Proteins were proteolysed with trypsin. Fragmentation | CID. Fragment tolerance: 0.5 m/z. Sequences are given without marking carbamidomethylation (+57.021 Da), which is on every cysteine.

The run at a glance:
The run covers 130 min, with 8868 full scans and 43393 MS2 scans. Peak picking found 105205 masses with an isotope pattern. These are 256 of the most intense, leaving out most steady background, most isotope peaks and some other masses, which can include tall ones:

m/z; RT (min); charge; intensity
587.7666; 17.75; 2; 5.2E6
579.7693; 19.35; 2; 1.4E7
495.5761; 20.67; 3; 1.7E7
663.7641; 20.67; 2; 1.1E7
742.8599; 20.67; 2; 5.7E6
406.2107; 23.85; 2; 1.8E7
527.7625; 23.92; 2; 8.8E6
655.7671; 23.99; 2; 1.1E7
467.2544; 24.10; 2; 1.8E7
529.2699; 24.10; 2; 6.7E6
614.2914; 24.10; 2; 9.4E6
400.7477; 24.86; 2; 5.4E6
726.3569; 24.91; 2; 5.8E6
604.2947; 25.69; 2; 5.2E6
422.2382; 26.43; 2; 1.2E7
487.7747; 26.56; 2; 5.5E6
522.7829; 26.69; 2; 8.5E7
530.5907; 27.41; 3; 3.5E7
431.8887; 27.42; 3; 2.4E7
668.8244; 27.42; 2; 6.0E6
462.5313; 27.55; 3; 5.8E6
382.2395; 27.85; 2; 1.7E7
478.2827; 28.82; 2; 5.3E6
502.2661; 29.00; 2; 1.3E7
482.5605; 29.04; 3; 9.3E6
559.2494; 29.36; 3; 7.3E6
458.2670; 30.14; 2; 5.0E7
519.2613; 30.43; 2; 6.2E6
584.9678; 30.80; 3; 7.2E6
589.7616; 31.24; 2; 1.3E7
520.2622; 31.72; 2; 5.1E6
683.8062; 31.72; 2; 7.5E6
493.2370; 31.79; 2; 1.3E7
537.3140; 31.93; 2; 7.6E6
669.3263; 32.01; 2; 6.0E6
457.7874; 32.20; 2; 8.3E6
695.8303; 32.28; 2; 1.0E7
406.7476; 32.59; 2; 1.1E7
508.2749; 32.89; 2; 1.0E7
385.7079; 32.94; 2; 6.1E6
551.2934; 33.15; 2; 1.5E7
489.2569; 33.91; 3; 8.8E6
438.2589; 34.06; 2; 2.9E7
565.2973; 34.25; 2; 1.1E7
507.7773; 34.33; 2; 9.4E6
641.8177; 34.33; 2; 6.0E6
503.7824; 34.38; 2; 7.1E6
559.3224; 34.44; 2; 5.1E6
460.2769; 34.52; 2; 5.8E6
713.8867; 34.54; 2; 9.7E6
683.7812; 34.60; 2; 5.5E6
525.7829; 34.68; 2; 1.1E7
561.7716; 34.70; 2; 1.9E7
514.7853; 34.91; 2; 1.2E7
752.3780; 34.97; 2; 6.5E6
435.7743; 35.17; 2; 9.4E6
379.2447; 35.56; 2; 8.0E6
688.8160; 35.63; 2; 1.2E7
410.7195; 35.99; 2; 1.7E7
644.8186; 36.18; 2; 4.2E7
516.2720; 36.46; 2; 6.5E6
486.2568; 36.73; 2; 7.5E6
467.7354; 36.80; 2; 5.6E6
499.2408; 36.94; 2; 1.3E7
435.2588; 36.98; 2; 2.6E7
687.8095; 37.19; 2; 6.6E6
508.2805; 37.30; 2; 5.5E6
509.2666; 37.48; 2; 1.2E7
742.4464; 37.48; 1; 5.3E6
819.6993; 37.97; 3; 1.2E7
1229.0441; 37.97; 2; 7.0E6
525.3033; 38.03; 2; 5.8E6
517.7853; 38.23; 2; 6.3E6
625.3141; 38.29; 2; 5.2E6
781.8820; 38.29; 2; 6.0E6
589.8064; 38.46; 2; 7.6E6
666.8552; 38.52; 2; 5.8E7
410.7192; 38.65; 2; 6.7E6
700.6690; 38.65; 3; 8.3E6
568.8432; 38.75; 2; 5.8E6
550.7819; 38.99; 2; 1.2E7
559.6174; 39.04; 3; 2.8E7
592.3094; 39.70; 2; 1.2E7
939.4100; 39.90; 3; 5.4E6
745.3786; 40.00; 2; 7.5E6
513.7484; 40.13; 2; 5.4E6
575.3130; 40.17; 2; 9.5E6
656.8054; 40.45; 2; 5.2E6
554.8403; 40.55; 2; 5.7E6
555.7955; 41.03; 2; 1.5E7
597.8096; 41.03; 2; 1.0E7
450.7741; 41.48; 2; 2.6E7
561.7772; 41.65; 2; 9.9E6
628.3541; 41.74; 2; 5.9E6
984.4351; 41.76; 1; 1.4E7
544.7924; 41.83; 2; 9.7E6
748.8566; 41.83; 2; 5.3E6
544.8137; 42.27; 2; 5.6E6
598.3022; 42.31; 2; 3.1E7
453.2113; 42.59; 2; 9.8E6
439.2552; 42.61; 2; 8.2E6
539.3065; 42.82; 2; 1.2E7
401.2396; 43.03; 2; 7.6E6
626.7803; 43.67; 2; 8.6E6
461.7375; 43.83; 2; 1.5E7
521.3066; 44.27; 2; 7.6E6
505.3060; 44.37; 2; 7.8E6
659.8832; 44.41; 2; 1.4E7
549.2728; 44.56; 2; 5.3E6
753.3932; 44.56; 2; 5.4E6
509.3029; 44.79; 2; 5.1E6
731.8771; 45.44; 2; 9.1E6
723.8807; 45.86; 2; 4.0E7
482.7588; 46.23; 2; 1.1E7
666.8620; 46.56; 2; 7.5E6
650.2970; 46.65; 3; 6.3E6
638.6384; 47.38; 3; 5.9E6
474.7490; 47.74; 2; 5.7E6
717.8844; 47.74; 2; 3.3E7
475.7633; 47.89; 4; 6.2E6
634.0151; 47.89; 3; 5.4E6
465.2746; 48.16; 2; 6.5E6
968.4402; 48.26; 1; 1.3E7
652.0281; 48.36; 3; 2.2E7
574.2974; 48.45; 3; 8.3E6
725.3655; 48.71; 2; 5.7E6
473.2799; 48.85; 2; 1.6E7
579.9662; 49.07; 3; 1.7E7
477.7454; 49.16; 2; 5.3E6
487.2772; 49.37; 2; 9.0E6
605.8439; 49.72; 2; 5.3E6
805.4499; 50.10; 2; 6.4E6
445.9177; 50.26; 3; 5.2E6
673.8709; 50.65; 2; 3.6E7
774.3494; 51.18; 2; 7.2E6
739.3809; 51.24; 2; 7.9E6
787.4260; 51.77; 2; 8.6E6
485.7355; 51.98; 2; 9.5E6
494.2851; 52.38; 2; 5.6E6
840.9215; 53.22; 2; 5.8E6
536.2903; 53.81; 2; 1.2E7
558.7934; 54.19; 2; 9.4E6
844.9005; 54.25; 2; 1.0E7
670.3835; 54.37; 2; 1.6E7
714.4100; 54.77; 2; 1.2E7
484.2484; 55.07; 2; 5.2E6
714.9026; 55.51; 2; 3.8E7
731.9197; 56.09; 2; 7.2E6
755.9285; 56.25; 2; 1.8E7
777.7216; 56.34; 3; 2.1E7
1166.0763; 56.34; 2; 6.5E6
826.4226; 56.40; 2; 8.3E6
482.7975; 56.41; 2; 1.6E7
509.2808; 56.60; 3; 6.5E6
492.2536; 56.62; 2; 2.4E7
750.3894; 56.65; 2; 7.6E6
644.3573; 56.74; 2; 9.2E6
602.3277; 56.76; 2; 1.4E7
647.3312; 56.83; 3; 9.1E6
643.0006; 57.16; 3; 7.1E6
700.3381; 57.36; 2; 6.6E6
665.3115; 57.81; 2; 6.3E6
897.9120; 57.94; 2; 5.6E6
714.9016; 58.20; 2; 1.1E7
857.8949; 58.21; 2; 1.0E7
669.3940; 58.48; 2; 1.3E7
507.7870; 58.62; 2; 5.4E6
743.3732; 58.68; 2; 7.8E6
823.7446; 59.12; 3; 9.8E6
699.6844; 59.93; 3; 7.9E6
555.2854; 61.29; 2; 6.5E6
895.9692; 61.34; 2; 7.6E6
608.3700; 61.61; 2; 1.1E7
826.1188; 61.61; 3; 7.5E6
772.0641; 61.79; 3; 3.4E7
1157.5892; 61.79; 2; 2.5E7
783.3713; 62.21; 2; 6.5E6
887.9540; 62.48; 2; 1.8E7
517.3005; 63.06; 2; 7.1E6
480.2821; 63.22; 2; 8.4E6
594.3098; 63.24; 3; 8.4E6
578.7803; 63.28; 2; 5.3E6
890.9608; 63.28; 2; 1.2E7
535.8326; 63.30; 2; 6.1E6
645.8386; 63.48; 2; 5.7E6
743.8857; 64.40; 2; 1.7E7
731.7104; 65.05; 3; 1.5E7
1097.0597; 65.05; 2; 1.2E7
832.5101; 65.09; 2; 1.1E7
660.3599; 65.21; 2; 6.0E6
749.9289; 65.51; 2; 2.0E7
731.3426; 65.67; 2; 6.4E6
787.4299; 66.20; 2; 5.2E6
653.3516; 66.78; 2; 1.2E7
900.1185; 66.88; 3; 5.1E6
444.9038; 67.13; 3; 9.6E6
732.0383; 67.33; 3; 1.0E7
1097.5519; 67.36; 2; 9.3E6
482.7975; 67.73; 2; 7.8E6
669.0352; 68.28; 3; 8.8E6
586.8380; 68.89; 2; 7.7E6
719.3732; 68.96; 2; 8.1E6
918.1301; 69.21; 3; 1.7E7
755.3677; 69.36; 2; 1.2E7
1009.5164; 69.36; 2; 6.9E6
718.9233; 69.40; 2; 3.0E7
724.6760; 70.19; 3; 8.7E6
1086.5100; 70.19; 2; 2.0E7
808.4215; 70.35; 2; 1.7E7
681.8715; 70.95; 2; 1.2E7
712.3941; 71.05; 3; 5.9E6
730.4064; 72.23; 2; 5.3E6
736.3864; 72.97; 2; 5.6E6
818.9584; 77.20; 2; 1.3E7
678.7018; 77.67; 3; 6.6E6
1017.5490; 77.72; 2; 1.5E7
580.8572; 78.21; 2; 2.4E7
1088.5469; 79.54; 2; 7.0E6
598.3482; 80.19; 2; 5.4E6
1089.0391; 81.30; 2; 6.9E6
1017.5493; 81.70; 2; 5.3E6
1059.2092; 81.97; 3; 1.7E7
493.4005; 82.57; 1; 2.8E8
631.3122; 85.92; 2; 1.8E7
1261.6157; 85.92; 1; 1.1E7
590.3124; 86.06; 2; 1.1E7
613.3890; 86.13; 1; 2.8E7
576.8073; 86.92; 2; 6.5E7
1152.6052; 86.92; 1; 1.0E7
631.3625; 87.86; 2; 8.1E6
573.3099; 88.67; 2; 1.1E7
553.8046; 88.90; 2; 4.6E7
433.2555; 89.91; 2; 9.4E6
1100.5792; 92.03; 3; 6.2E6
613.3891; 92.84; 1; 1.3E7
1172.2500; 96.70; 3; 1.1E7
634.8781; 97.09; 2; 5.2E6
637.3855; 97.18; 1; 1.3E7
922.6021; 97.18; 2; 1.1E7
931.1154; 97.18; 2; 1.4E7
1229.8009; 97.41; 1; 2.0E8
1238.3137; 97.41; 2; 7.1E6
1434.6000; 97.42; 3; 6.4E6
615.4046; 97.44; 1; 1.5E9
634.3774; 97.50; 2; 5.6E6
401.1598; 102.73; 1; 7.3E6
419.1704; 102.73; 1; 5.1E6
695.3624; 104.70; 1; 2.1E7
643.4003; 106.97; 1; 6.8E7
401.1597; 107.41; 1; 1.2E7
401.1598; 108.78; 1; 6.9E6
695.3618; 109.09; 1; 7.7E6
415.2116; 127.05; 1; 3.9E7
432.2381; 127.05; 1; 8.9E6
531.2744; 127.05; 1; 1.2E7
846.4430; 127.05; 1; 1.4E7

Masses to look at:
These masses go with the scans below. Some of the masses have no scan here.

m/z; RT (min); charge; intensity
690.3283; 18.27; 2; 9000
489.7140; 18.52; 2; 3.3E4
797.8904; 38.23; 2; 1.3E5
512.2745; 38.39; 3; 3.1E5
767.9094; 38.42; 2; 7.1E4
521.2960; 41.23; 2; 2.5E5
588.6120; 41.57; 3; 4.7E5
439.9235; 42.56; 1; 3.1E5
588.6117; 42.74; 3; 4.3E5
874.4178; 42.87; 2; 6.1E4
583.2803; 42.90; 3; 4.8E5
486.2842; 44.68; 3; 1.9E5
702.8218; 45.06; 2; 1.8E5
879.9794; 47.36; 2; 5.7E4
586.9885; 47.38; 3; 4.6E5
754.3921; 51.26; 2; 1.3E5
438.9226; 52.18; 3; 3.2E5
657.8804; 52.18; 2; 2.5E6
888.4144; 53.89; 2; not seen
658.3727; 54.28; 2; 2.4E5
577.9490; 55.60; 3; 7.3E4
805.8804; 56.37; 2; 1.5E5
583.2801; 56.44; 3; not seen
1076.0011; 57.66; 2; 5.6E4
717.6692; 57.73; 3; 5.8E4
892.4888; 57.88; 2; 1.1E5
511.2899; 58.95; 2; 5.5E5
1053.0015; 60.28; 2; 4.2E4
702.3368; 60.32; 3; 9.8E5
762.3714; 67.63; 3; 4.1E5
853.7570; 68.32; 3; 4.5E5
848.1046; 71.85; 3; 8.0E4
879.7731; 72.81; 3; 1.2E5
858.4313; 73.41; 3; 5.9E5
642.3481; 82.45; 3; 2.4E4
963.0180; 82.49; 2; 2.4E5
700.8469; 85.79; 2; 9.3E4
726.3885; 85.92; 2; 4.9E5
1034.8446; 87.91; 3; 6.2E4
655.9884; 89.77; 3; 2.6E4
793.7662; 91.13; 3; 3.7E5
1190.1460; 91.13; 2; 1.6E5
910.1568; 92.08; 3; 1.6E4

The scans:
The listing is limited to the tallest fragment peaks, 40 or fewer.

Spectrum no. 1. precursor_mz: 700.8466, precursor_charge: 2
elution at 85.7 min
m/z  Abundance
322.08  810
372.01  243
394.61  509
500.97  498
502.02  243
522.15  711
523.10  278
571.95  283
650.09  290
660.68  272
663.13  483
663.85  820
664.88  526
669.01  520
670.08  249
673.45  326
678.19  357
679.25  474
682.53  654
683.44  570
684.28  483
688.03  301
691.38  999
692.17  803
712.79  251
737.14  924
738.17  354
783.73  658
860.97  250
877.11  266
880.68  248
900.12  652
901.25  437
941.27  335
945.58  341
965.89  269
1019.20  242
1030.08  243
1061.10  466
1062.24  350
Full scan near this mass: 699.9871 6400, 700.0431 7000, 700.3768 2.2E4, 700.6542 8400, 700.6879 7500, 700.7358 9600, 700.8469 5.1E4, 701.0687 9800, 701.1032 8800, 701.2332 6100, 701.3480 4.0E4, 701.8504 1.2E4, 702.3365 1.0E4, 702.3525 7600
Ion assignments:
  322.08 y2 +FR
  522.15 y4 +SL
  650.09 y5 +Q
  737.14 y6 +S
  900.12 y7 +Y
  571.95 y9^2 +LE
  372.01 b3 +[Gln->pyro-Glu]-QFL
  500.97 b4 +E
  860.97 b7-H2O
  691.38 p-H2O^2
  523.10 y4 M+1
  738.17 y6 M+1
  901.25 y7 M+1
Match: [Gln->pyro-Glu]-QFLEYSQSLFR
Est. probability: 99%
Next best: none

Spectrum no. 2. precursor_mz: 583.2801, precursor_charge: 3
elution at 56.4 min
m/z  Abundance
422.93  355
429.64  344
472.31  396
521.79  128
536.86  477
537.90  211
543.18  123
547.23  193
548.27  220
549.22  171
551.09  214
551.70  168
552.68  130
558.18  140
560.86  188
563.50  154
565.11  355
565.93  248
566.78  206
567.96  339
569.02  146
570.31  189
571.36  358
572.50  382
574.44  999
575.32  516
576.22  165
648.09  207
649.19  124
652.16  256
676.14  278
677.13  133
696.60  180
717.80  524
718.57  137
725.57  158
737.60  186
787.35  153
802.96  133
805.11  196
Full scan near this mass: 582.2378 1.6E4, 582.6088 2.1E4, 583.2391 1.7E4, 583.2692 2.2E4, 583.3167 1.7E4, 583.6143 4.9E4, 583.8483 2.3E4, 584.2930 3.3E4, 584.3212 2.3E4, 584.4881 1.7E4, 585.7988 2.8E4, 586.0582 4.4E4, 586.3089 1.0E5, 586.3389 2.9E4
Ion assignments: nothing assigned
Match: unknown

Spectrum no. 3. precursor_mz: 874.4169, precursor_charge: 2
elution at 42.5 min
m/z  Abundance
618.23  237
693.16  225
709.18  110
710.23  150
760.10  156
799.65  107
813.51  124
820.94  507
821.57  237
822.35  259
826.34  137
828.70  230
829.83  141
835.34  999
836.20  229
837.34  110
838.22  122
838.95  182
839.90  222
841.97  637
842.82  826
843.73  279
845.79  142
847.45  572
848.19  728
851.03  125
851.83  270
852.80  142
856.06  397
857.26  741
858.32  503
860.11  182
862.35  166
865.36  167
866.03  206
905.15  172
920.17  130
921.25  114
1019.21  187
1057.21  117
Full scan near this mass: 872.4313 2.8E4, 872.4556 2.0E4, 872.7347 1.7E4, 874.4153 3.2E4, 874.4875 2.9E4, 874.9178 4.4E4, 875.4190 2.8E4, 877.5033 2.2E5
Ion assignments:
  618.23 y5-NH3
  865.36 p-H2O^2
Match: HCVFGQVVEGM[Oxidation]DVVR
Est. probability: 60%
Next best: none

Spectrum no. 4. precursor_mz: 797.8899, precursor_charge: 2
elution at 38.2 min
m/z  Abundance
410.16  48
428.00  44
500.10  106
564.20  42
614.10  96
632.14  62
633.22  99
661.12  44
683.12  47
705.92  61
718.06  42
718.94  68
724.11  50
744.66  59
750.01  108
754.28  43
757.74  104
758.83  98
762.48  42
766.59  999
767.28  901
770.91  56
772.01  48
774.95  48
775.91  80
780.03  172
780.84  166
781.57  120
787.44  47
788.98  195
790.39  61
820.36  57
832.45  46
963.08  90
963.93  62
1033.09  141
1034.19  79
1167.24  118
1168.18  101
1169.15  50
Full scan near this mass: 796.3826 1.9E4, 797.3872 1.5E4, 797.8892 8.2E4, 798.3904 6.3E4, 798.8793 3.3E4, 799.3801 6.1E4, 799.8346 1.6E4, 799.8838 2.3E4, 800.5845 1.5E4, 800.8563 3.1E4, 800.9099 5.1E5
Ion assignments:
  661.12 y6
  963.08 y9 +STN
  1167.24 y11 +GF
  428.00 b5
  632.14 b7 +GF
  820.36 b9 +ST
  410.16 b5-H2O
  614.10 b7-H2O
  788.98 p-H2O^2
  963.93 y9 M+1
  1168.18 y11 M+1
Match: GTVAVGFSTNDNGEVK
Est. probability: 90%
Next best: none

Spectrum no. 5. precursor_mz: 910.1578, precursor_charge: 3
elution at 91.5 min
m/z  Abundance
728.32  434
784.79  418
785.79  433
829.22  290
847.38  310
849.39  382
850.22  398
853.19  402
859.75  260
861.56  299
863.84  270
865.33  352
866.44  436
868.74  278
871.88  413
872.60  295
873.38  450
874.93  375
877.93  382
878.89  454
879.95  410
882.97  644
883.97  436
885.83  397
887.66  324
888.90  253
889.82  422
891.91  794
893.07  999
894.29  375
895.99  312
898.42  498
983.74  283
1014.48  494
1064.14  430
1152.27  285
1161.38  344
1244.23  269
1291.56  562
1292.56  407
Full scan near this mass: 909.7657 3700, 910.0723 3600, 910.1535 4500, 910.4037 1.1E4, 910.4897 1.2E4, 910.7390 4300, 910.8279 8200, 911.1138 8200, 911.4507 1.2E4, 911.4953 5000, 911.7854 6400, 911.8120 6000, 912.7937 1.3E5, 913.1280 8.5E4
Ion assignments:
  829.22 y7
  891.91 y16^2
  728.32 b14^2
  849.39 b16^2 +IE
  1014.48 b19^2 +DSQ
  1064.14 b20^2 +V
  1291.56 b24^2
  861.56 b24^3
Match: GDTHLAVDHLILGLIEDSQVNDLLK
Est. probability: 90%
Next best: none

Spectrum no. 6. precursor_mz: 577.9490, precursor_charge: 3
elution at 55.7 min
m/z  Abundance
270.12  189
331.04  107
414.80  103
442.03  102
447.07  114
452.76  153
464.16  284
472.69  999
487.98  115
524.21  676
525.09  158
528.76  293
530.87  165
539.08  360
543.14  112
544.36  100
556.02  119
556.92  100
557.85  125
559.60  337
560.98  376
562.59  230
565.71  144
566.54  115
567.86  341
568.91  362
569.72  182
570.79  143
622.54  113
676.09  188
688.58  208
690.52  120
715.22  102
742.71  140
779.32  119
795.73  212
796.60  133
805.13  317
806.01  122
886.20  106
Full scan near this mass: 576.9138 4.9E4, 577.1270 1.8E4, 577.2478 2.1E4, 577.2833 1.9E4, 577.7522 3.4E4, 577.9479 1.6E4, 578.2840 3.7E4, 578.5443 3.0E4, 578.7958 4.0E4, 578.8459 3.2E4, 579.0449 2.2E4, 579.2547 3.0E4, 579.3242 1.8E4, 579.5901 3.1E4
Ion assignments:
  805.13 y7
  452.76 y8^2 +V
  414.80 b7^2
  464.16 b8^2 +V
  528.76 b9^2 +E
  779.32 b14^2
  270.12 a2
  806.01 y7 M+1
Match: HCVFGQVVEGMDVVR
Est. probability: 98%
Next best: none

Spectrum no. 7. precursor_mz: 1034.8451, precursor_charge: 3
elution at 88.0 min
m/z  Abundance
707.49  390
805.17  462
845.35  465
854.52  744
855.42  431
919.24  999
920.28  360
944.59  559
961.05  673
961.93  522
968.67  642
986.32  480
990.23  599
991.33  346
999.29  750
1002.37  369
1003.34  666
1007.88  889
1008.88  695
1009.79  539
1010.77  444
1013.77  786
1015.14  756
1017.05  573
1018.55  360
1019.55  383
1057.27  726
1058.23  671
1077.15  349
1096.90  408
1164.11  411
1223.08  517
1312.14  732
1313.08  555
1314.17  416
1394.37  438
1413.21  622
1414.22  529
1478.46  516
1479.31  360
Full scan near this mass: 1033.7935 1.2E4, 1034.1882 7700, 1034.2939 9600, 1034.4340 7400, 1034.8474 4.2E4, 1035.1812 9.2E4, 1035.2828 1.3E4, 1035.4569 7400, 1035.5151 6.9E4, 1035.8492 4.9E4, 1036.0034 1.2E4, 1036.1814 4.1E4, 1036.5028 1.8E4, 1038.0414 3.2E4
Ion assignments:
  805.17 y7
  919.24 y8 +N
  990.23 y9 +A
  1077.15 y10 +S
  1394.37 y13 +TES
  845.35 y16^2 +PVV
  1312.14 b12
  1413.21 b13 +T
  854.52 b16^2 +PVV
  1223.08 b23^2
  1478.46 b28^2
  920.28 y8 M+1
  991.33 y9 M+1
  1313.08 b12 M+1
  1414.22 b13 M+1
Match: LTVGPPEDDCDITPVVTESSANFIEGLVK
Est. probability: 90%
Next best: none

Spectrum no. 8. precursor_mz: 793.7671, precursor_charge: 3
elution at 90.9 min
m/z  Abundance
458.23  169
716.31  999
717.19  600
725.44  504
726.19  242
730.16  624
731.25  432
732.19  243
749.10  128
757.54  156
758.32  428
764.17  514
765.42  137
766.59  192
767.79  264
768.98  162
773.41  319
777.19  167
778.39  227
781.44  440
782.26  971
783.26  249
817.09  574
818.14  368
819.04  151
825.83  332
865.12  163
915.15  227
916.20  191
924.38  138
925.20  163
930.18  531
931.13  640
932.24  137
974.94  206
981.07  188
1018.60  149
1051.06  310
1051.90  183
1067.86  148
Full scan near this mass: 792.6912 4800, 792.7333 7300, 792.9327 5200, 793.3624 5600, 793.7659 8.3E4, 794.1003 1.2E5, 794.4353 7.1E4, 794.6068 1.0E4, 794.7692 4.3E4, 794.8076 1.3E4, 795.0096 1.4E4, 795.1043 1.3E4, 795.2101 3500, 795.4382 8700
Ion assignments:
  730.16 y6
  817.09 y7 +S
  930.18 y8 +L
  758.32 y14^2
  924.38 y17^2 +SFV
  725.44 b14^2
  782.26 b15^2 +L
  825.83 b16^2 +S
  716.31 b14-H2O^2
  865.12 b8 or b17-H2O^2
  818.14 y7 M+1
Match: FVSVVSFVPSLSTVLSPETVER
Est. probability: 90%
Next best: none

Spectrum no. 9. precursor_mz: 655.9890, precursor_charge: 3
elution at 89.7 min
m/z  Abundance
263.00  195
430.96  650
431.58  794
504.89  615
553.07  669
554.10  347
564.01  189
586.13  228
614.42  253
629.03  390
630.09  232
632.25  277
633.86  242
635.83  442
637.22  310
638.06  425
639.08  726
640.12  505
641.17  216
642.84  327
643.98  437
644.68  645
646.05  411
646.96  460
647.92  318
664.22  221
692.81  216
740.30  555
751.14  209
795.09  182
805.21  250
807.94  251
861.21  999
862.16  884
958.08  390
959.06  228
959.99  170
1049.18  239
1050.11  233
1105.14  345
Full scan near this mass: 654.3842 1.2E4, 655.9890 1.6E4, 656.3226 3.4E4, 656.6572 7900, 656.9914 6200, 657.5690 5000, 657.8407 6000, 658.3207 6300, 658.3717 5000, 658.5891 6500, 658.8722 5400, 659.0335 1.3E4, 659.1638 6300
Ion assignments:
  564.01 y4
  861.21 y7 +PSI
  430.96 y7^2
  504.89 y8^2 +F
  586.13 y9^2 +Y
  805.21 y13^2
  795.09 b7
  958.08 b8 +Y
  1105.14 b9 +F
  553.07 b9^2
  692.81 b12-H2O^2
  959.06 b8 M+1
Match: DQIGSFFYFPSINFQR
Est. probability: 45%
Next best: DQIGSFFYFPSLNFQR, 45%
Mass alone cannot separate the I and L versions.

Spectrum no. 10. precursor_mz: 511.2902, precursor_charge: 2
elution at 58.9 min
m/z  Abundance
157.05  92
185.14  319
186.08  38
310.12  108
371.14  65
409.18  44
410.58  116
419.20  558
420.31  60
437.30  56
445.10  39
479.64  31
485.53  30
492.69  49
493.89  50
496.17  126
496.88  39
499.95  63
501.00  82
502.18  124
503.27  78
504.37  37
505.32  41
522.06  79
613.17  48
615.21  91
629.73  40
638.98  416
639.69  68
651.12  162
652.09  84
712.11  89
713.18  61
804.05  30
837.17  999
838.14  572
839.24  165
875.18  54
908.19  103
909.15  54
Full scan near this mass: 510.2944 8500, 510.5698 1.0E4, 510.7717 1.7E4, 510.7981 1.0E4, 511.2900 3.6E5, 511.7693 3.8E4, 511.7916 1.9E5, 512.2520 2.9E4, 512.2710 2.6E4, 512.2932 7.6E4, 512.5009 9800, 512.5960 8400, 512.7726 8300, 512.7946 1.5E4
Ion assignments:
  310.12 y2 +YK
  409.18 y3 +V
  522.06 y4 +L
  651.12 y5 +E
  837.17 y6 +W
  419.20 y6^2
  908.19 y7 +A
  185.14 b2 +LA
  371.14 b3 +W
  499.95 b4 +E
  613.17 b5 +L
  712.11 b6 +V
  875.18 b7 +Y
  157.05 a2
  502.18 p-H2O^2
  652.09 y5 M+1
  838.14 y6 M+1
  909.15 y7 M+1
Match: LAWELVYK
Est. probability: 99%
Next best: none

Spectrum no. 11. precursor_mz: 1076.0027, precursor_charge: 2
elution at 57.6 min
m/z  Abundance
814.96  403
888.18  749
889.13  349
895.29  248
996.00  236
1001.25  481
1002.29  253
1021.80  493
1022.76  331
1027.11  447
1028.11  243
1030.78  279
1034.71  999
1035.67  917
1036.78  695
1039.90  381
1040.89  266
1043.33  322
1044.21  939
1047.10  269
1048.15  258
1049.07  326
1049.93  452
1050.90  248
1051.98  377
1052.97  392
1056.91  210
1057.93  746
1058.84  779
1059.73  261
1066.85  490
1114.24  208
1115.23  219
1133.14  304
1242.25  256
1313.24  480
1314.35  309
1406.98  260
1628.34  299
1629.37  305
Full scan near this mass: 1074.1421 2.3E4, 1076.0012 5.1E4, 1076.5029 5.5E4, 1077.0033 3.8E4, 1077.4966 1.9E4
Ion assignments:
  888.18 y7
  1001.25 y8 +L
  1114.24 y9 +L
  1242.25 y10 +Q
  1313.24 y11 +A
  1628.34 y14 +PAM[Oxidation]
  814.96 y14^2
  1066.85 p-H2O^2
  889.13 y7 M+1
  1002.29 y8 M+1
  1314.35 y11 M+1
  1629.37 y14 M+1
Match: QM[Oxidation]SCPAM[Oxidation]AQLLSNTLYYK
Est. probability: 90%
Next best: none

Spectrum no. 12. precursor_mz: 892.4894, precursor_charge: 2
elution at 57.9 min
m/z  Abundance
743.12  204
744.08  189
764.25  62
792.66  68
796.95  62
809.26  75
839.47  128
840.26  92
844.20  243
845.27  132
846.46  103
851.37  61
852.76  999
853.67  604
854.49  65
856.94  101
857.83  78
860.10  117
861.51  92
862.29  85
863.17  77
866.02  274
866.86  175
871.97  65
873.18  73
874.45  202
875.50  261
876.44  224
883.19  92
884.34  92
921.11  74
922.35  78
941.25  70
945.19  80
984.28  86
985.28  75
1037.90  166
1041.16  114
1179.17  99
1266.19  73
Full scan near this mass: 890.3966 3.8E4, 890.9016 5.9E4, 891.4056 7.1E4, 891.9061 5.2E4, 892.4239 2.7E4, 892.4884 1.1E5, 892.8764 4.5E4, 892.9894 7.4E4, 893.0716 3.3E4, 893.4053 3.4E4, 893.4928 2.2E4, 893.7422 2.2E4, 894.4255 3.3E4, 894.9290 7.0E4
Ion assignments:
  743.12 y6
  844.20 y7 +T
  945.19 y8 +T
  1041.16 b10
  922.35 b9-H2O
  883.19 p-H2O^2
  845.27 y7 M+1
Match: LVGVVLEETTPEELQK
Est. probability: 60%
Next best: ERTVAWGGAGGAQIRVR, 5%
More than one peptide fits the precursor and some of the fragments.

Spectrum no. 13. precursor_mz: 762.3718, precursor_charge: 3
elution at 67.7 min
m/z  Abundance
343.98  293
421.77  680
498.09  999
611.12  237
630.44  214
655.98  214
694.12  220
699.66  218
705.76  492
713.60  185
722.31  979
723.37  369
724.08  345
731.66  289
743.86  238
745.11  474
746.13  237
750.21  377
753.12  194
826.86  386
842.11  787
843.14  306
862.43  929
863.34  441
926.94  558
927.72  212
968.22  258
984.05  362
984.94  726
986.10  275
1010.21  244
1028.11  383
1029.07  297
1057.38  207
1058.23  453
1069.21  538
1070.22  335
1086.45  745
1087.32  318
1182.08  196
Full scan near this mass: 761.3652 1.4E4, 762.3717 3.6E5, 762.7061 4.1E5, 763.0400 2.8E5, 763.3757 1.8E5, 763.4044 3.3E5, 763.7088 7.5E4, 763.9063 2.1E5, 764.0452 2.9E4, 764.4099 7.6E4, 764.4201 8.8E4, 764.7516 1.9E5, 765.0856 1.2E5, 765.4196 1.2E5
Ion assignments:
  630.44 y6
  421.77 y8^2 +PD
  826.86 y14^2
  862.43 y15^2 +A
  926.94 y16^2 +E
  984.94 y17^2 +D
  1058.23 y18^2 +F
  705.76 y18^3
  1086.45 y19^2 +G
  1057.38 b9
  722.31 b12^2 +KEE
  713.60 b12-H2O^2
Match: LGFDEAFNYKEEPDLDAALK
Est. probability: 99%
Next best: none

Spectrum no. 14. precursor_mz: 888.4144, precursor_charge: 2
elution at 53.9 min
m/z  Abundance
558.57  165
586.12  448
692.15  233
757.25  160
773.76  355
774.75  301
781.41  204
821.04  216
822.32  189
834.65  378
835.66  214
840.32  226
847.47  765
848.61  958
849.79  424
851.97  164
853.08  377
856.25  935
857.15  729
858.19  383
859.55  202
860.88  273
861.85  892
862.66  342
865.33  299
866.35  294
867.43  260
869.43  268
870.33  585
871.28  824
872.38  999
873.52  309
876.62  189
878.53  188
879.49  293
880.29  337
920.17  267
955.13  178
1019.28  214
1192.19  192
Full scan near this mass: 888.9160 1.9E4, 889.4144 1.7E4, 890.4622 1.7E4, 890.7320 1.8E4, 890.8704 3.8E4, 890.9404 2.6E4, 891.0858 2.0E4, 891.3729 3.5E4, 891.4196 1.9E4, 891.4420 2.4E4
Ion assignments: nothing assigned
Match: none found

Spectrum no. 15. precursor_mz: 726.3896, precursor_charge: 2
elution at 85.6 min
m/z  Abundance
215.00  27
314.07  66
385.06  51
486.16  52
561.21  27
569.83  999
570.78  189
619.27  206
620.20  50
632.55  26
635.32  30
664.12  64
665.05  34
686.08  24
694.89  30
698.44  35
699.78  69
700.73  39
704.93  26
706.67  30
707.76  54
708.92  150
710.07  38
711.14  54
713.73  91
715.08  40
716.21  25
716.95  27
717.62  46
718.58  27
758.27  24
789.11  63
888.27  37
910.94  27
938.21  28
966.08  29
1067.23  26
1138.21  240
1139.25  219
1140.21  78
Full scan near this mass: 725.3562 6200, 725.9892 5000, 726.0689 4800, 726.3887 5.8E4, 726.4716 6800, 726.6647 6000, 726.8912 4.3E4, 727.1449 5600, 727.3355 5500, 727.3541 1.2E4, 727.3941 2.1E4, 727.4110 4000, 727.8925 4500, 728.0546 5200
Ion assignments:
  385.06 y3 +PLR
  486.16 y4 +T
  1138.21 y9
  569.83 y9^2
  619.27 y10^2 +V
  215.00 b2 +DV
  314.07 b3 +V
  1067.23 b9
  1139.25 y9 M+1
Match: DVVPFNFFTPLR
Est. probability: 85%
Next best: none

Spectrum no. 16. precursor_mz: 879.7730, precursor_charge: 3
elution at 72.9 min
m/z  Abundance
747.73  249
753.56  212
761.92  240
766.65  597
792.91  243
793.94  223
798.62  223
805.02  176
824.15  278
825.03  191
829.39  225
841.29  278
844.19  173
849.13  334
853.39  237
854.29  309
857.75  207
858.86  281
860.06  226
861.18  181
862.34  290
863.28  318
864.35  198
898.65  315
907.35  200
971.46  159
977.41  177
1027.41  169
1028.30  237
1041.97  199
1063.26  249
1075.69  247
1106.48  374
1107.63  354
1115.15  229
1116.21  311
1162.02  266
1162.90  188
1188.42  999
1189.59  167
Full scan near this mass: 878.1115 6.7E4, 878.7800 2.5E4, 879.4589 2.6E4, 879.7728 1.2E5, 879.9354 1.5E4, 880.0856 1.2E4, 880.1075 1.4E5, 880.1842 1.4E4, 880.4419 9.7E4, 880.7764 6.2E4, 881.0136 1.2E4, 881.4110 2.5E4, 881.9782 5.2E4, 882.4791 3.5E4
Ion assignments:
  824.15 y8
  1028.30 y10 +FG
  1027.41 y20^2
  1106.48 y22^2 +SA
  1188.42 y23^2 +Y
  761.92 b14^2
  805.02 b15^2 +S
  907.35 b17^2 +FG
  1162.02 b22^2
  825.03 y8 M+1
Match: DM[Oxidation]YSALNAVAGHYISFGPTTPIPAK
Est. probability: 90%
Next best: none

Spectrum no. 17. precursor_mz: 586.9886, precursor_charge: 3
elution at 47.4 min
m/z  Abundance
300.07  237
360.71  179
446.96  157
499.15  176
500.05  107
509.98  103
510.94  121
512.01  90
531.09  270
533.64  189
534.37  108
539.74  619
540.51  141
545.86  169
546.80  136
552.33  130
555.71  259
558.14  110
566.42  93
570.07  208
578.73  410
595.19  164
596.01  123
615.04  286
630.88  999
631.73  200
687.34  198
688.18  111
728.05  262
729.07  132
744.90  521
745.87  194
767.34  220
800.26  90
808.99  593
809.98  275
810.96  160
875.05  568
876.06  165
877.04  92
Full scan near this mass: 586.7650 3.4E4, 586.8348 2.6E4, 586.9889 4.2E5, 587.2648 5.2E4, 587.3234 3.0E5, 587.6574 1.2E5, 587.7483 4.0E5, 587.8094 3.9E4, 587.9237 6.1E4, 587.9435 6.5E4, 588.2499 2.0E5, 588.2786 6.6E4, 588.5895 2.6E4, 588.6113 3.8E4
Ion assignments:
  360.71 y6^2
  545.86 y10^2
  595.19 y11^2 +V
  630.88 y12^2 +A
  687.34 y13^2 +I
  744.90 y14^2 +D
  808.99 y15^2 +Q
  539.74 y15^3
  499.15 b5
  552.33 b6-H2O
Match: AAQDIAVADLAPTHPIR
Est. probability: 99%
Next best: none

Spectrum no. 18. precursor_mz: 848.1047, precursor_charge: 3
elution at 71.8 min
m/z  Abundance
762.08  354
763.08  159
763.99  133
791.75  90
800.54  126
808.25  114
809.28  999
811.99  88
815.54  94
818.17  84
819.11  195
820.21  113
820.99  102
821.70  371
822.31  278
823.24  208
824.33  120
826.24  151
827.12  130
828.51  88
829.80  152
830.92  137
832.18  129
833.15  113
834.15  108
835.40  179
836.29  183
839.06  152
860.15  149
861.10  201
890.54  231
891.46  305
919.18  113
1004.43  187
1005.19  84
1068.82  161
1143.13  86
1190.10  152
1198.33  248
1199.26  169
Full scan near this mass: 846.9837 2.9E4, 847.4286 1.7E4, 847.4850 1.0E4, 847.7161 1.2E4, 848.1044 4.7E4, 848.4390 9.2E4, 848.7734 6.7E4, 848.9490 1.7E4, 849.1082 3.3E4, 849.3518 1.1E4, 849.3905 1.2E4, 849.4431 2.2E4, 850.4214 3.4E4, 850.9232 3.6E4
Ion assignments:
  762.08 y7
  919.18 b18^2
  1004.43 b20^2 +GL
  1198.33 b23^2 +QM[Oxidation]L
  861.10 y8 or y15^2
  763.08 y7 M+1
Match: AHTDAGGVILLFQDDQVGGLQM[Oxidation]LK
Est. probability: 90%
Next best: none

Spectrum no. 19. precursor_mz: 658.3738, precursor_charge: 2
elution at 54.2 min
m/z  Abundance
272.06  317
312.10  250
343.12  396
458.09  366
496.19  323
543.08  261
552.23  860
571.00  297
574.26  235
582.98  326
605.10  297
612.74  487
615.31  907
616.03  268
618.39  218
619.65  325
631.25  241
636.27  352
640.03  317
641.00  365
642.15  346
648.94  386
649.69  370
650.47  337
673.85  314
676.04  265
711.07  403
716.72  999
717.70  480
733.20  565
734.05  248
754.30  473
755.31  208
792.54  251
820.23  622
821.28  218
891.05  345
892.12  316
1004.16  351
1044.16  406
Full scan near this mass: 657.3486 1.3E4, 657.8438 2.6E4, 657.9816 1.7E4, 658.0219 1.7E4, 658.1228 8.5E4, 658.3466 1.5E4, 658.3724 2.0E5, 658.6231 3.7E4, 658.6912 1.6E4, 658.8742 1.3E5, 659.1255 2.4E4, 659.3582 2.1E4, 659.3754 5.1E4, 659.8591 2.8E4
Ion assignments:
  272.06 y2 +PR
  343.12 y3 +A
  458.09 y4 +N[Deamidated]
  605.10 y5 +F
  676.04 y6 +A
  733.20 y7 +G
  820.23 y8 +S
  891.05 y9 +A
  1004.16 y10 +I
  552.23 y11^2 +V
  312.10 b3 +LVV
  496.19 b5 +IA
  582.98 b6 +S
  640.03 b7 +G
  711.07 b8 +A
  1044.16 b11 +FN[Deamidated]A
  543.08 y11-H2O^2
  648.94 p-H2O^2
  734.05 y7 M+1
  821.28 y8 M+1
Match: LVVIASGAFN[Deamidated]APR
Est. probability: 98%
Next best: none

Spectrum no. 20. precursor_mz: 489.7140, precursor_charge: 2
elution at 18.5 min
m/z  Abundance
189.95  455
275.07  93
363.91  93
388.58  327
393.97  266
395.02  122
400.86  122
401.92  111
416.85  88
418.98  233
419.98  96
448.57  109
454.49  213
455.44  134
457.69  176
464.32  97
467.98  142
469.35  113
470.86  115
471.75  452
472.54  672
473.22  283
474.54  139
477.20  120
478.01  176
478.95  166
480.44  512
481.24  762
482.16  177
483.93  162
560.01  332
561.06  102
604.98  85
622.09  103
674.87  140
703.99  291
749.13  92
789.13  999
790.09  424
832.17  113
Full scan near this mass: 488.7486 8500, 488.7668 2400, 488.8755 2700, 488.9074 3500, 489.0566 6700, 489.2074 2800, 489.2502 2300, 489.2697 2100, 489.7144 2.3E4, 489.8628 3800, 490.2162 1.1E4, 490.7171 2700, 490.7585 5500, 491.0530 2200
Ion assignments:
  275.07 y2 +QK
  560.01 y5 +ADV
  674.87 y6 +D
  789.13 y7 +N
  189.95 b1 +[Acetyl]-M[Oxidation]
  418.98 b3 +ND
  604.98 b5 +AD
  703.99 b6 +V
  832.17 b7 +Q
  400.86 b3-H2O
  480.44 p-H2O^2
  561.06 y5 M+1
  790.09 y7 M+1
Match: [Acetyl]-M[Oxidation]NDADVQK
Est. probability: 99%
Next best: none

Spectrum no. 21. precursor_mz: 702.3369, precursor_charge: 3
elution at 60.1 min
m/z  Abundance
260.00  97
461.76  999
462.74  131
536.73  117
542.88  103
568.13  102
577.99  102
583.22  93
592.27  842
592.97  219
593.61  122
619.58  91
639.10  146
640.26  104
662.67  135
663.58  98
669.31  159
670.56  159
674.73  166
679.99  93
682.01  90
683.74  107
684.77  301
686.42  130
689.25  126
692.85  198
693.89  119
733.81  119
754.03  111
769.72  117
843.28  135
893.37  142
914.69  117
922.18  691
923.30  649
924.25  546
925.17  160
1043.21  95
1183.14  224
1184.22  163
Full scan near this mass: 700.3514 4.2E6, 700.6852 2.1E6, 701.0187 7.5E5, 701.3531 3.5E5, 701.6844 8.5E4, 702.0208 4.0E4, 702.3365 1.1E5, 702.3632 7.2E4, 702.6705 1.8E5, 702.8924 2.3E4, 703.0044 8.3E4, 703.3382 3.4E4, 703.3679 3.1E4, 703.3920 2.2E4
Ion assignments:
  568.13 y4
  639.10 y5 +A
  922.18 y8 +PGE
  461.76 y8^2
  260.00 b2 +VC
  679.99 b6
  592.27 b10^2
  733.81 b13^2 +PGE
  769.72 b14^2 +A
  843.28 b15^2 +F
  583.22 b10-H2O^2
  669.31 b12^2 or y17^3
Match: VCPSHVLDFQPGEAFM[Oxidation]VR
Est. probability: 90%
Next best: none

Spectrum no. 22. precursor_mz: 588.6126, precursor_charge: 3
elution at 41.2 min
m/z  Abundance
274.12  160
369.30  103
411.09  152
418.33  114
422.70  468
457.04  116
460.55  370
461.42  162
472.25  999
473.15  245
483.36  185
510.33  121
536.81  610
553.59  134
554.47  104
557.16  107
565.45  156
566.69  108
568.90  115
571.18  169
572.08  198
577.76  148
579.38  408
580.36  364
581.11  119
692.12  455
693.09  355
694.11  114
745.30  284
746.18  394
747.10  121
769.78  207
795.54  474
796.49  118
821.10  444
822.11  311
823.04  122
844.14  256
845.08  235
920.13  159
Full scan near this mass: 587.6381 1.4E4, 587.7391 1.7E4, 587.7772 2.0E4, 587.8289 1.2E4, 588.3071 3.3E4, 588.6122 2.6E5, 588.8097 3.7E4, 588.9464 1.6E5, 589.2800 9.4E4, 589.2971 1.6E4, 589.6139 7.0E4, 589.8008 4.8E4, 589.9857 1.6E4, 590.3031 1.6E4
Ion assignments:
  274.12 y2 +VR
  692.12 y6
  821.10 y7 +E
  411.09 y7^2
  920.13 y8 +V
  460.55 y8^2
  510.33 y9^2 +V
  844.14 b7
  422.70 b7^2
  472.25 b8^2 +V
  536.81 b9^2 +E
  746.18 b13^2
  795.54 b14^2 +V
Match: H[Oxidation]CVFGQVVEGM[Oxidation]DVVR
Est. probability: 70%
Next best: none

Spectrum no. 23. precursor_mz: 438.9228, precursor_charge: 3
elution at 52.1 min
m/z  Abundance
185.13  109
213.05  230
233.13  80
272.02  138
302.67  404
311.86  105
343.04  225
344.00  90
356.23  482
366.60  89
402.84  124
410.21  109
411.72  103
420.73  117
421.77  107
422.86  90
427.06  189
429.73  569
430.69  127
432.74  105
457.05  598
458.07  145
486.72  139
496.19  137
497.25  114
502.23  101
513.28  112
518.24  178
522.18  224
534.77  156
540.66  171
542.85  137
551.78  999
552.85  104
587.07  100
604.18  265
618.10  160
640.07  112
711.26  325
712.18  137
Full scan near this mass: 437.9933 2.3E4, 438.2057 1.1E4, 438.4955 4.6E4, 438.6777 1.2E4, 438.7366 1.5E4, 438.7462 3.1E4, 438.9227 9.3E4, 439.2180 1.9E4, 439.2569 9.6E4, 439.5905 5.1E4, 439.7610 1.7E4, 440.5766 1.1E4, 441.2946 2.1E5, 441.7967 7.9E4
Relative to scan 19, this peptide measures about 0.99 Da lighter. Recurring here: scan 19's b5, b8, y2, y3 and y11^2.
Ion assignments:
  272.02 y2 +PR
  343.04 y3 +A
  457.05 y4 +N
  604.18 y5 +F
  302.67 y5^2
  366.60 y7^2 +GA
  410.21 y8^2 +S
  502.23 y10^2 +IA
  551.78 y11^2 +V
  213.05 b2 +LV
  496.19 b5 +VIA
  711.26 b8 +SGA
  356.23 b8^2
  429.73 b9^2 +F
  486.72 b10^2 +N
  522.18 b11^2 +A
  420.73 b9-H2O^2
  513.28 b11-H2O^2
  458.07 y4 M+1
  712.18 b8 M+1
Match: LVVIASGAFNAPR
Est. probability: 99%
Next best: none

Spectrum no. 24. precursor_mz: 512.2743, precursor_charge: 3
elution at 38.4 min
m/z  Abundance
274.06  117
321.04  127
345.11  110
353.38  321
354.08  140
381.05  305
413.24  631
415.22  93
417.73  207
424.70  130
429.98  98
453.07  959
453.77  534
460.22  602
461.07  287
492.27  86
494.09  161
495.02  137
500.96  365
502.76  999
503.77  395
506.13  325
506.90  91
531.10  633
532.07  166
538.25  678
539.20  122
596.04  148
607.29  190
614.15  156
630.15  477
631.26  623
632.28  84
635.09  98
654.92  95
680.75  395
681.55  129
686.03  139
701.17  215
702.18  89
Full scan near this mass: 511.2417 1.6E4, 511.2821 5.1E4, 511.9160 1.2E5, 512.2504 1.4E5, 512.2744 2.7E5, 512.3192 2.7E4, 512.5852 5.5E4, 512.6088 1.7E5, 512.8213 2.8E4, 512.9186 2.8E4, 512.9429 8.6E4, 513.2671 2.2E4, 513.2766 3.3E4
Ion assignments:
  274.06 y2 +VR
  345.11 y3 +A
  460.22 y4 +D
  531.10 y5 +A
  630.15 y6 +V
  701.17 y7 +A
  415.22 y8^2 +Q
  353.38 b7^2
  417.73 b8^2 +Q
  453.07 b9^2 +A
  502.76 b10^2 +V
  538.25 b11^2 +A
  596.04 b12^2 +D
  631.26 b13^2 +A
  680.75 b14^2 +V
  635.09 b6 or y13^2
  506.13 p-H2O^3
  532.07 y5 M+1
  702.18 y7 M+1
Match: HQNIAAAQAVADAVR
Est. probability: 99%
Next best: none

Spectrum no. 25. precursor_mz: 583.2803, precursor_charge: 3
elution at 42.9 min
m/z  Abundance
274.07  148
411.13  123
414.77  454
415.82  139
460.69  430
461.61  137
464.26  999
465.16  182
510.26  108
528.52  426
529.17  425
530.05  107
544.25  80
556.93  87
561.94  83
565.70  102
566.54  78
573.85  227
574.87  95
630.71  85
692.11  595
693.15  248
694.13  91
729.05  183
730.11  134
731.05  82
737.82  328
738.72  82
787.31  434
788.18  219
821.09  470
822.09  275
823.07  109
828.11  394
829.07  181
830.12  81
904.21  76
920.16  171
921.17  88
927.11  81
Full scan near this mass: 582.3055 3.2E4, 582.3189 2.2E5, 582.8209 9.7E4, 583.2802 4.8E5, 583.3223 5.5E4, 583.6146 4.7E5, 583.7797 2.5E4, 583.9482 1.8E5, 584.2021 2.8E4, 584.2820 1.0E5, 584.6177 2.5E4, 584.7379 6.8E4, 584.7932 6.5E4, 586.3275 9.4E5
Compared with scan 6, the neutral mass is about 15.99 Da heavier. The peaks in common include that scan's b7^2, b8^2 and b9^2. Shifted by that mass, divided by the ion's charge: scan 6's b14^2 to 787.31, y7 to 821.09, y8^2 to 460.69.
Ion assignments:
  274.07 y2 +VR
  692.11 y6
  821.09 y7 +E
  411.13 y7^2
  920.16 y8 +V
  460.69 y8^2
  510.26 y9^2 +V
  729.05 b6
  828.11 b7 +V
  414.77 b7^2
  927.11 b8 +V
  464.26 b8^2
  528.52 b9^2 +E
  556.93 b10^2 +G
  630.71 b11^2 +M[Oxidation]
  737.82 b13^2 +DV
  787.31 b14^2 +V
  693.15 y6 M+1
  822.09 y7 M+1
  829.07 b7 M+1
  921.17 y8 M+1
Match: HCVFGQVVEGM[Oxidation]DVVR
Est. probability: 99%
Next best: none

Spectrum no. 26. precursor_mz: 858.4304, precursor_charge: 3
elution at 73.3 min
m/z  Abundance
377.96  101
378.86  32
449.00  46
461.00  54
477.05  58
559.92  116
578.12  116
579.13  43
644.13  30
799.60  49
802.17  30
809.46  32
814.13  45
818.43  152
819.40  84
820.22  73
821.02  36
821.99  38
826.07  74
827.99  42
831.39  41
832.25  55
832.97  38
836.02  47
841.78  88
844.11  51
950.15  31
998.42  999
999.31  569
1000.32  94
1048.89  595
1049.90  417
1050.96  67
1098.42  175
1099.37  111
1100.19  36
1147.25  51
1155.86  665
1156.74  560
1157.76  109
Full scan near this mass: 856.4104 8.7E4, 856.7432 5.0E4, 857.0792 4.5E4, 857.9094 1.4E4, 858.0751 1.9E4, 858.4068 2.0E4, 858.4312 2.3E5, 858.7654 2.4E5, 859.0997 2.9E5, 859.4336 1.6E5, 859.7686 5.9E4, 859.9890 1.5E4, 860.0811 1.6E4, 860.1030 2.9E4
Ion assignments:
  950.15 y18^2
  998.42 y19^2 +P
  1098.42 y21^2 +VT
  1155.86 y22^2 +D
  377.96 b3 +VYD
  578.12 b5 +VT
  1048.89 y20^2 or b19^2
  378.86 b3 M+1
  579.13 b5 M+1
Match: VYDVTPFLDDHPGGDEILLTATGK
Est. probability: 90%
Next best: none

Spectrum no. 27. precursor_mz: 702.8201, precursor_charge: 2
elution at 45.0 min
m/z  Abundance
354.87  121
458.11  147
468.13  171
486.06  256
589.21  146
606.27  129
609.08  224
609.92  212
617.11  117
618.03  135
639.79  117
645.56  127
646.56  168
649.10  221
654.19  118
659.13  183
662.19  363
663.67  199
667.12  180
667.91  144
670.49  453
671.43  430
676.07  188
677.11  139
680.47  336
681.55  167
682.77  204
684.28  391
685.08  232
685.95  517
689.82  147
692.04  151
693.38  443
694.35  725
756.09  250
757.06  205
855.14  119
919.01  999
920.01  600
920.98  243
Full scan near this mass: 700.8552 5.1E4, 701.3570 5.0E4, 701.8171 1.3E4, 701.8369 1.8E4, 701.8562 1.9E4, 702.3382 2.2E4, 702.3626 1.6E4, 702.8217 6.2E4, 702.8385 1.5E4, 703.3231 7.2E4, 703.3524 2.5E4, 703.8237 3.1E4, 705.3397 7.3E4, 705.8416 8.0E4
Ion assignments:
  609.08 y5
  756.09 y6 +F
  919.01 y7 +Y
  486.06 b5
  649.10 b6 +Y
  468.13 b5-H2O
  458.11 a5
  693.38 p-H2O^2
  920.01 y7 M+1
Match: LGDSIYFEEM[Oxidation]GK
Est. probability: 90%
Next best: none

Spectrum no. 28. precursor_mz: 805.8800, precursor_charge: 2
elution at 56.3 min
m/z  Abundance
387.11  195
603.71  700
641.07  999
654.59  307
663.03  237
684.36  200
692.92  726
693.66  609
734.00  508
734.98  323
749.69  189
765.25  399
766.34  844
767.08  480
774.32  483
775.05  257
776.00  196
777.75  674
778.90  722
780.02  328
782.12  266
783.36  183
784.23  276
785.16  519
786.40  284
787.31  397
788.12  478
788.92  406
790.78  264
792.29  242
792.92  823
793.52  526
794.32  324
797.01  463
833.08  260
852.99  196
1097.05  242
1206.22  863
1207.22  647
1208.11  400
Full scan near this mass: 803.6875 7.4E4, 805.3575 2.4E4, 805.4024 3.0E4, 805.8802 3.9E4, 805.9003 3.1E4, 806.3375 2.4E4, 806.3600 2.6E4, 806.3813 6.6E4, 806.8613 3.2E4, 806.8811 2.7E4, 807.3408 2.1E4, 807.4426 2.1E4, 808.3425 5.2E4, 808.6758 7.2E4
Ion assignments:
  663.03 y5
  603.71 y10^2
  654.59 y11^2 +T
  387.11 b4-H2O
  797.01 p-H2O^2
Match: VGFTPEFVADM[Oxidation]EPR
Est. probability: 55%
Next best: none

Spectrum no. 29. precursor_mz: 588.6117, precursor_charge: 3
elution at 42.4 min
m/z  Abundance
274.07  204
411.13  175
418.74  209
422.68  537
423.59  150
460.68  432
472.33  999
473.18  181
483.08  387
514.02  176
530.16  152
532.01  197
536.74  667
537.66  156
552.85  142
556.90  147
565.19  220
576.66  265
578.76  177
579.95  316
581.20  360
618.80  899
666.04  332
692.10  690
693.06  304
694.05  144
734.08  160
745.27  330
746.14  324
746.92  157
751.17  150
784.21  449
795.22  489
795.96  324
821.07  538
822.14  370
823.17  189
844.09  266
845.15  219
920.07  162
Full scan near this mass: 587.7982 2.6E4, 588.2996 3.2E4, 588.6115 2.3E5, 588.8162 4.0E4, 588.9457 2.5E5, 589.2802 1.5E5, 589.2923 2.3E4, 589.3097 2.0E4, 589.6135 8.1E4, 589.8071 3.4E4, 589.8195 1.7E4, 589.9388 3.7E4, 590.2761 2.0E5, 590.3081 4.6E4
Compared with scan 25, the neutral mass is about 15.99 Da heavier. Recurring here: scan 25's y2, y6, y7, y7^2, y8 and y8^2. Moved by the same mass, divided by the ion's charge: scan 25's b7 to 844.09, b7^2 to 422.68, b8^2 to 472.33, b9^2 to 536.74, b14^2 to 795.22.
Ion assignments:
  274.07 y2 +VR
  692.10 y6
  821.07 y7 +E
  411.13 y7^2
  920.07 y8 +V
  460.68 y8^2
  844.09 b7
  422.68 b7^2
  472.33 b8^2 +V
  536.74 b9^2 +E
  795.22 b14^2
  532.01 a4
  565.19 b10^2 or y10-H2O^2
  693.06 y6 M+1
Match: H[Oxidation]CVFGQVVEGM[Oxidation]DVVR
Est. probability: 70%
Next best: none

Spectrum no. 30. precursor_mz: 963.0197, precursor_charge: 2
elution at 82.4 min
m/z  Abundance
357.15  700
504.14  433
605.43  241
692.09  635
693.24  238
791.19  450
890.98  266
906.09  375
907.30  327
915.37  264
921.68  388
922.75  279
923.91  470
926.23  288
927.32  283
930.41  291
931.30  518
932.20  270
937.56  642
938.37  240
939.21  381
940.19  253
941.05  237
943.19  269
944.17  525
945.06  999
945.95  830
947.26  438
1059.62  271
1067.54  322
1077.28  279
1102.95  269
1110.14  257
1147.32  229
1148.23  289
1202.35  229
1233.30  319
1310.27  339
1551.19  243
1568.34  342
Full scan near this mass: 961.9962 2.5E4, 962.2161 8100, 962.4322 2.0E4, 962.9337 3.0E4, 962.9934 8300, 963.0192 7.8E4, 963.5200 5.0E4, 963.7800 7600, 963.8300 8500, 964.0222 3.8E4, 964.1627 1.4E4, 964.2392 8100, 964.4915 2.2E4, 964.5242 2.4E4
Ion assignments:
  357.15 y3 +PLK
  504.14 y4 +F
  692.09 y6 +ST
  791.19 y7 +V
  906.09 y8 +D
  1147.32 y11 +ALG
  1310.27 y12 +Y
  1233.30 b12
  1568.34 b15 +STF
  944.17 b9-H2O
  693.24 y6 M+1
Match: TSVLDVYALGDVSTFPLK
Est. probability: 90%
Next best: none

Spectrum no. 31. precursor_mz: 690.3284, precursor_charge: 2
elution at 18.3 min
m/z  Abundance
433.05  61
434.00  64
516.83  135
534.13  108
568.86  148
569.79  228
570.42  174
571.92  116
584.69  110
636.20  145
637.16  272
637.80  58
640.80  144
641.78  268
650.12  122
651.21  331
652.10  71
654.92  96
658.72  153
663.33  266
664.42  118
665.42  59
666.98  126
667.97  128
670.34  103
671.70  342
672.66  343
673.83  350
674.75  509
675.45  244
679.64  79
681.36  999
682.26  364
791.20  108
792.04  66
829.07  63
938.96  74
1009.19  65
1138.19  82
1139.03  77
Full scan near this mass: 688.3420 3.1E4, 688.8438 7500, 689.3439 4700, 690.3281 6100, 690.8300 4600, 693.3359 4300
Ion assignments:
  433.05 y4
  534.13 y5 +T
  663.33 y6 +E
  791.20 y7 +Q
  569.79 y10^2 +EAM[Oxidation]
  681.36 p-H2O^2
  664.42 y6 M+1
  792.04 y7 M+1
Match: QIEAM[Oxidation]QETSAQK
Est. probability: 99%
Next best: none

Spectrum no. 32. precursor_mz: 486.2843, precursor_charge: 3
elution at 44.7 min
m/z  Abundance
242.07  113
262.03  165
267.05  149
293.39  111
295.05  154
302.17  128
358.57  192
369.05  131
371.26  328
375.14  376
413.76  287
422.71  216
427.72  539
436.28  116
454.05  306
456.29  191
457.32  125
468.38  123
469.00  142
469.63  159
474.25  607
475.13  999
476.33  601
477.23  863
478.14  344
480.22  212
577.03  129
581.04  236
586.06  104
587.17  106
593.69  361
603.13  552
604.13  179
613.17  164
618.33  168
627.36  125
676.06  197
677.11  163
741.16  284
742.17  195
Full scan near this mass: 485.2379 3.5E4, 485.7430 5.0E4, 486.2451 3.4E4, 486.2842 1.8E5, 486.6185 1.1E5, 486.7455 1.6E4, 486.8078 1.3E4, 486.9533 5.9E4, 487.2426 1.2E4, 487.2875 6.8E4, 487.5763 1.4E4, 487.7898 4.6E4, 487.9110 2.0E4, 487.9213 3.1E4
Ion assignments:
  475.13 y5
  603.13 y6 +Q
  302.17 y6^2
  358.57 y7^2 +L
  422.71 y8^2 +Q
  242.07 b2 +KL
  613.17 b5 +EIE
  741.16 b6 +Q
  427.72 b7^2 +L
  627.36 b11^2
  618.33 b11-H2O^2
  371.26 b6^2 or b3
  480.22 p-H2O^3
  604.13 y6 M+1
Match: KLEIEQLQGTIGK
Est. probability: 99%
Next best: none

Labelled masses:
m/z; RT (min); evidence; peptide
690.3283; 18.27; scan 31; QIEAM[Oxidation]QETSAQK
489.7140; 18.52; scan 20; [Acetyl]-M[Oxidation]NDADVQK
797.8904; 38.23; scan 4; GTVAVGFSTNDNGEVK
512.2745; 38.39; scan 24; HQNIAAAQAVADAVR
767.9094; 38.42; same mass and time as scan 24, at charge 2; HQNIAAAQAVADAVR
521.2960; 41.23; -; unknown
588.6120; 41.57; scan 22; H[Oxidation]CVFGQVVEGM[Oxidation]DVVR (uncertain)
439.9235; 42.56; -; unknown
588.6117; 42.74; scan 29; H[Oxidation]CVFGQVVEGM[Oxidation]DVVR (uncertain)
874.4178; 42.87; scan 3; HCVFGQVVEGM[Oxidation]DVVR (uncertain)
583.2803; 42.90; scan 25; HCVFGQVVEGM[Oxidation]DVVR
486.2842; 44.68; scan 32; KLEIEQLQGTIGK
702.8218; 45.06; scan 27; LGDSIYFEEM[Oxidation]GK
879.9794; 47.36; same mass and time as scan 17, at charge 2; AAQDIAVADLAPTHPIR
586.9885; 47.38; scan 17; AAQDIAVADLAPTHPIR
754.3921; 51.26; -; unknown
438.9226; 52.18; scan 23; LVVIASGAFNAPR
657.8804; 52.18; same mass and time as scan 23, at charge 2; LVVIASGAFNAPR
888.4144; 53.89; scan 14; unknown
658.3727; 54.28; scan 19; LVVIASGAFN[Deamidated]APR
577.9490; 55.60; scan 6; HCVFGQVVEGMDVVR
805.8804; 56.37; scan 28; VGFTPEFVADM[Oxidation]EPR (uncertain)
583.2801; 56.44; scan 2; unknown
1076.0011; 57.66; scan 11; QM[Oxidation]SCPAM[Oxidation]AQLLSNTLYYK
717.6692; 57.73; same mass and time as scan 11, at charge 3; QM[Oxidation]SCPAM[Oxidation]AQLLSNTLYYK
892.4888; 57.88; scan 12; LVGVVLEETTPEELQK (uncertain)
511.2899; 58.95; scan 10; LAWELVYK
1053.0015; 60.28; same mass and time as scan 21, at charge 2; VCPSHVLDFQPGEAFM[Oxidation]VR
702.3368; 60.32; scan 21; VCPSHVLDFQPGEAFM[Oxidation]VR
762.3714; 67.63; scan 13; LGFDEAFNYKEEPDLDAALK
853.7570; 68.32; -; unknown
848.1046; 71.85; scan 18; AHTDAGGVILLFQDDQVGGLQM[Oxidation]LK
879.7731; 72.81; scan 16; DM[Oxidation]YSALNAVAGHYISFGPTTPIPAK
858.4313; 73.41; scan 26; VYDVTPFLDDHPGGDEILLTATGK
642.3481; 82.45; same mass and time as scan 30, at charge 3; TSVLDVYALGDVSTFPLK
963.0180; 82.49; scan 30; TSVLDVYALGDVSTFPLK
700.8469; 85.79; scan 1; [Gln->pyro-Glu]-QFLEYSQSLFR
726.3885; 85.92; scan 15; DVVPFNFFTPLR
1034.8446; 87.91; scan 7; LTVGPPEDDCDITPVVTESSANFIEGLVK
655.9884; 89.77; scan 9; DQIGSFFYFPSINFQR (I or L uncertain)
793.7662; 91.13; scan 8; FVSVVSFVPSLSTVLSPETVER
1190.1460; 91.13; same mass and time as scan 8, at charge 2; FVSVVSFVPSLSTVLSPETVER
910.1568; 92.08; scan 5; GDTHLAVDHLILGLIEDSQVNDLLK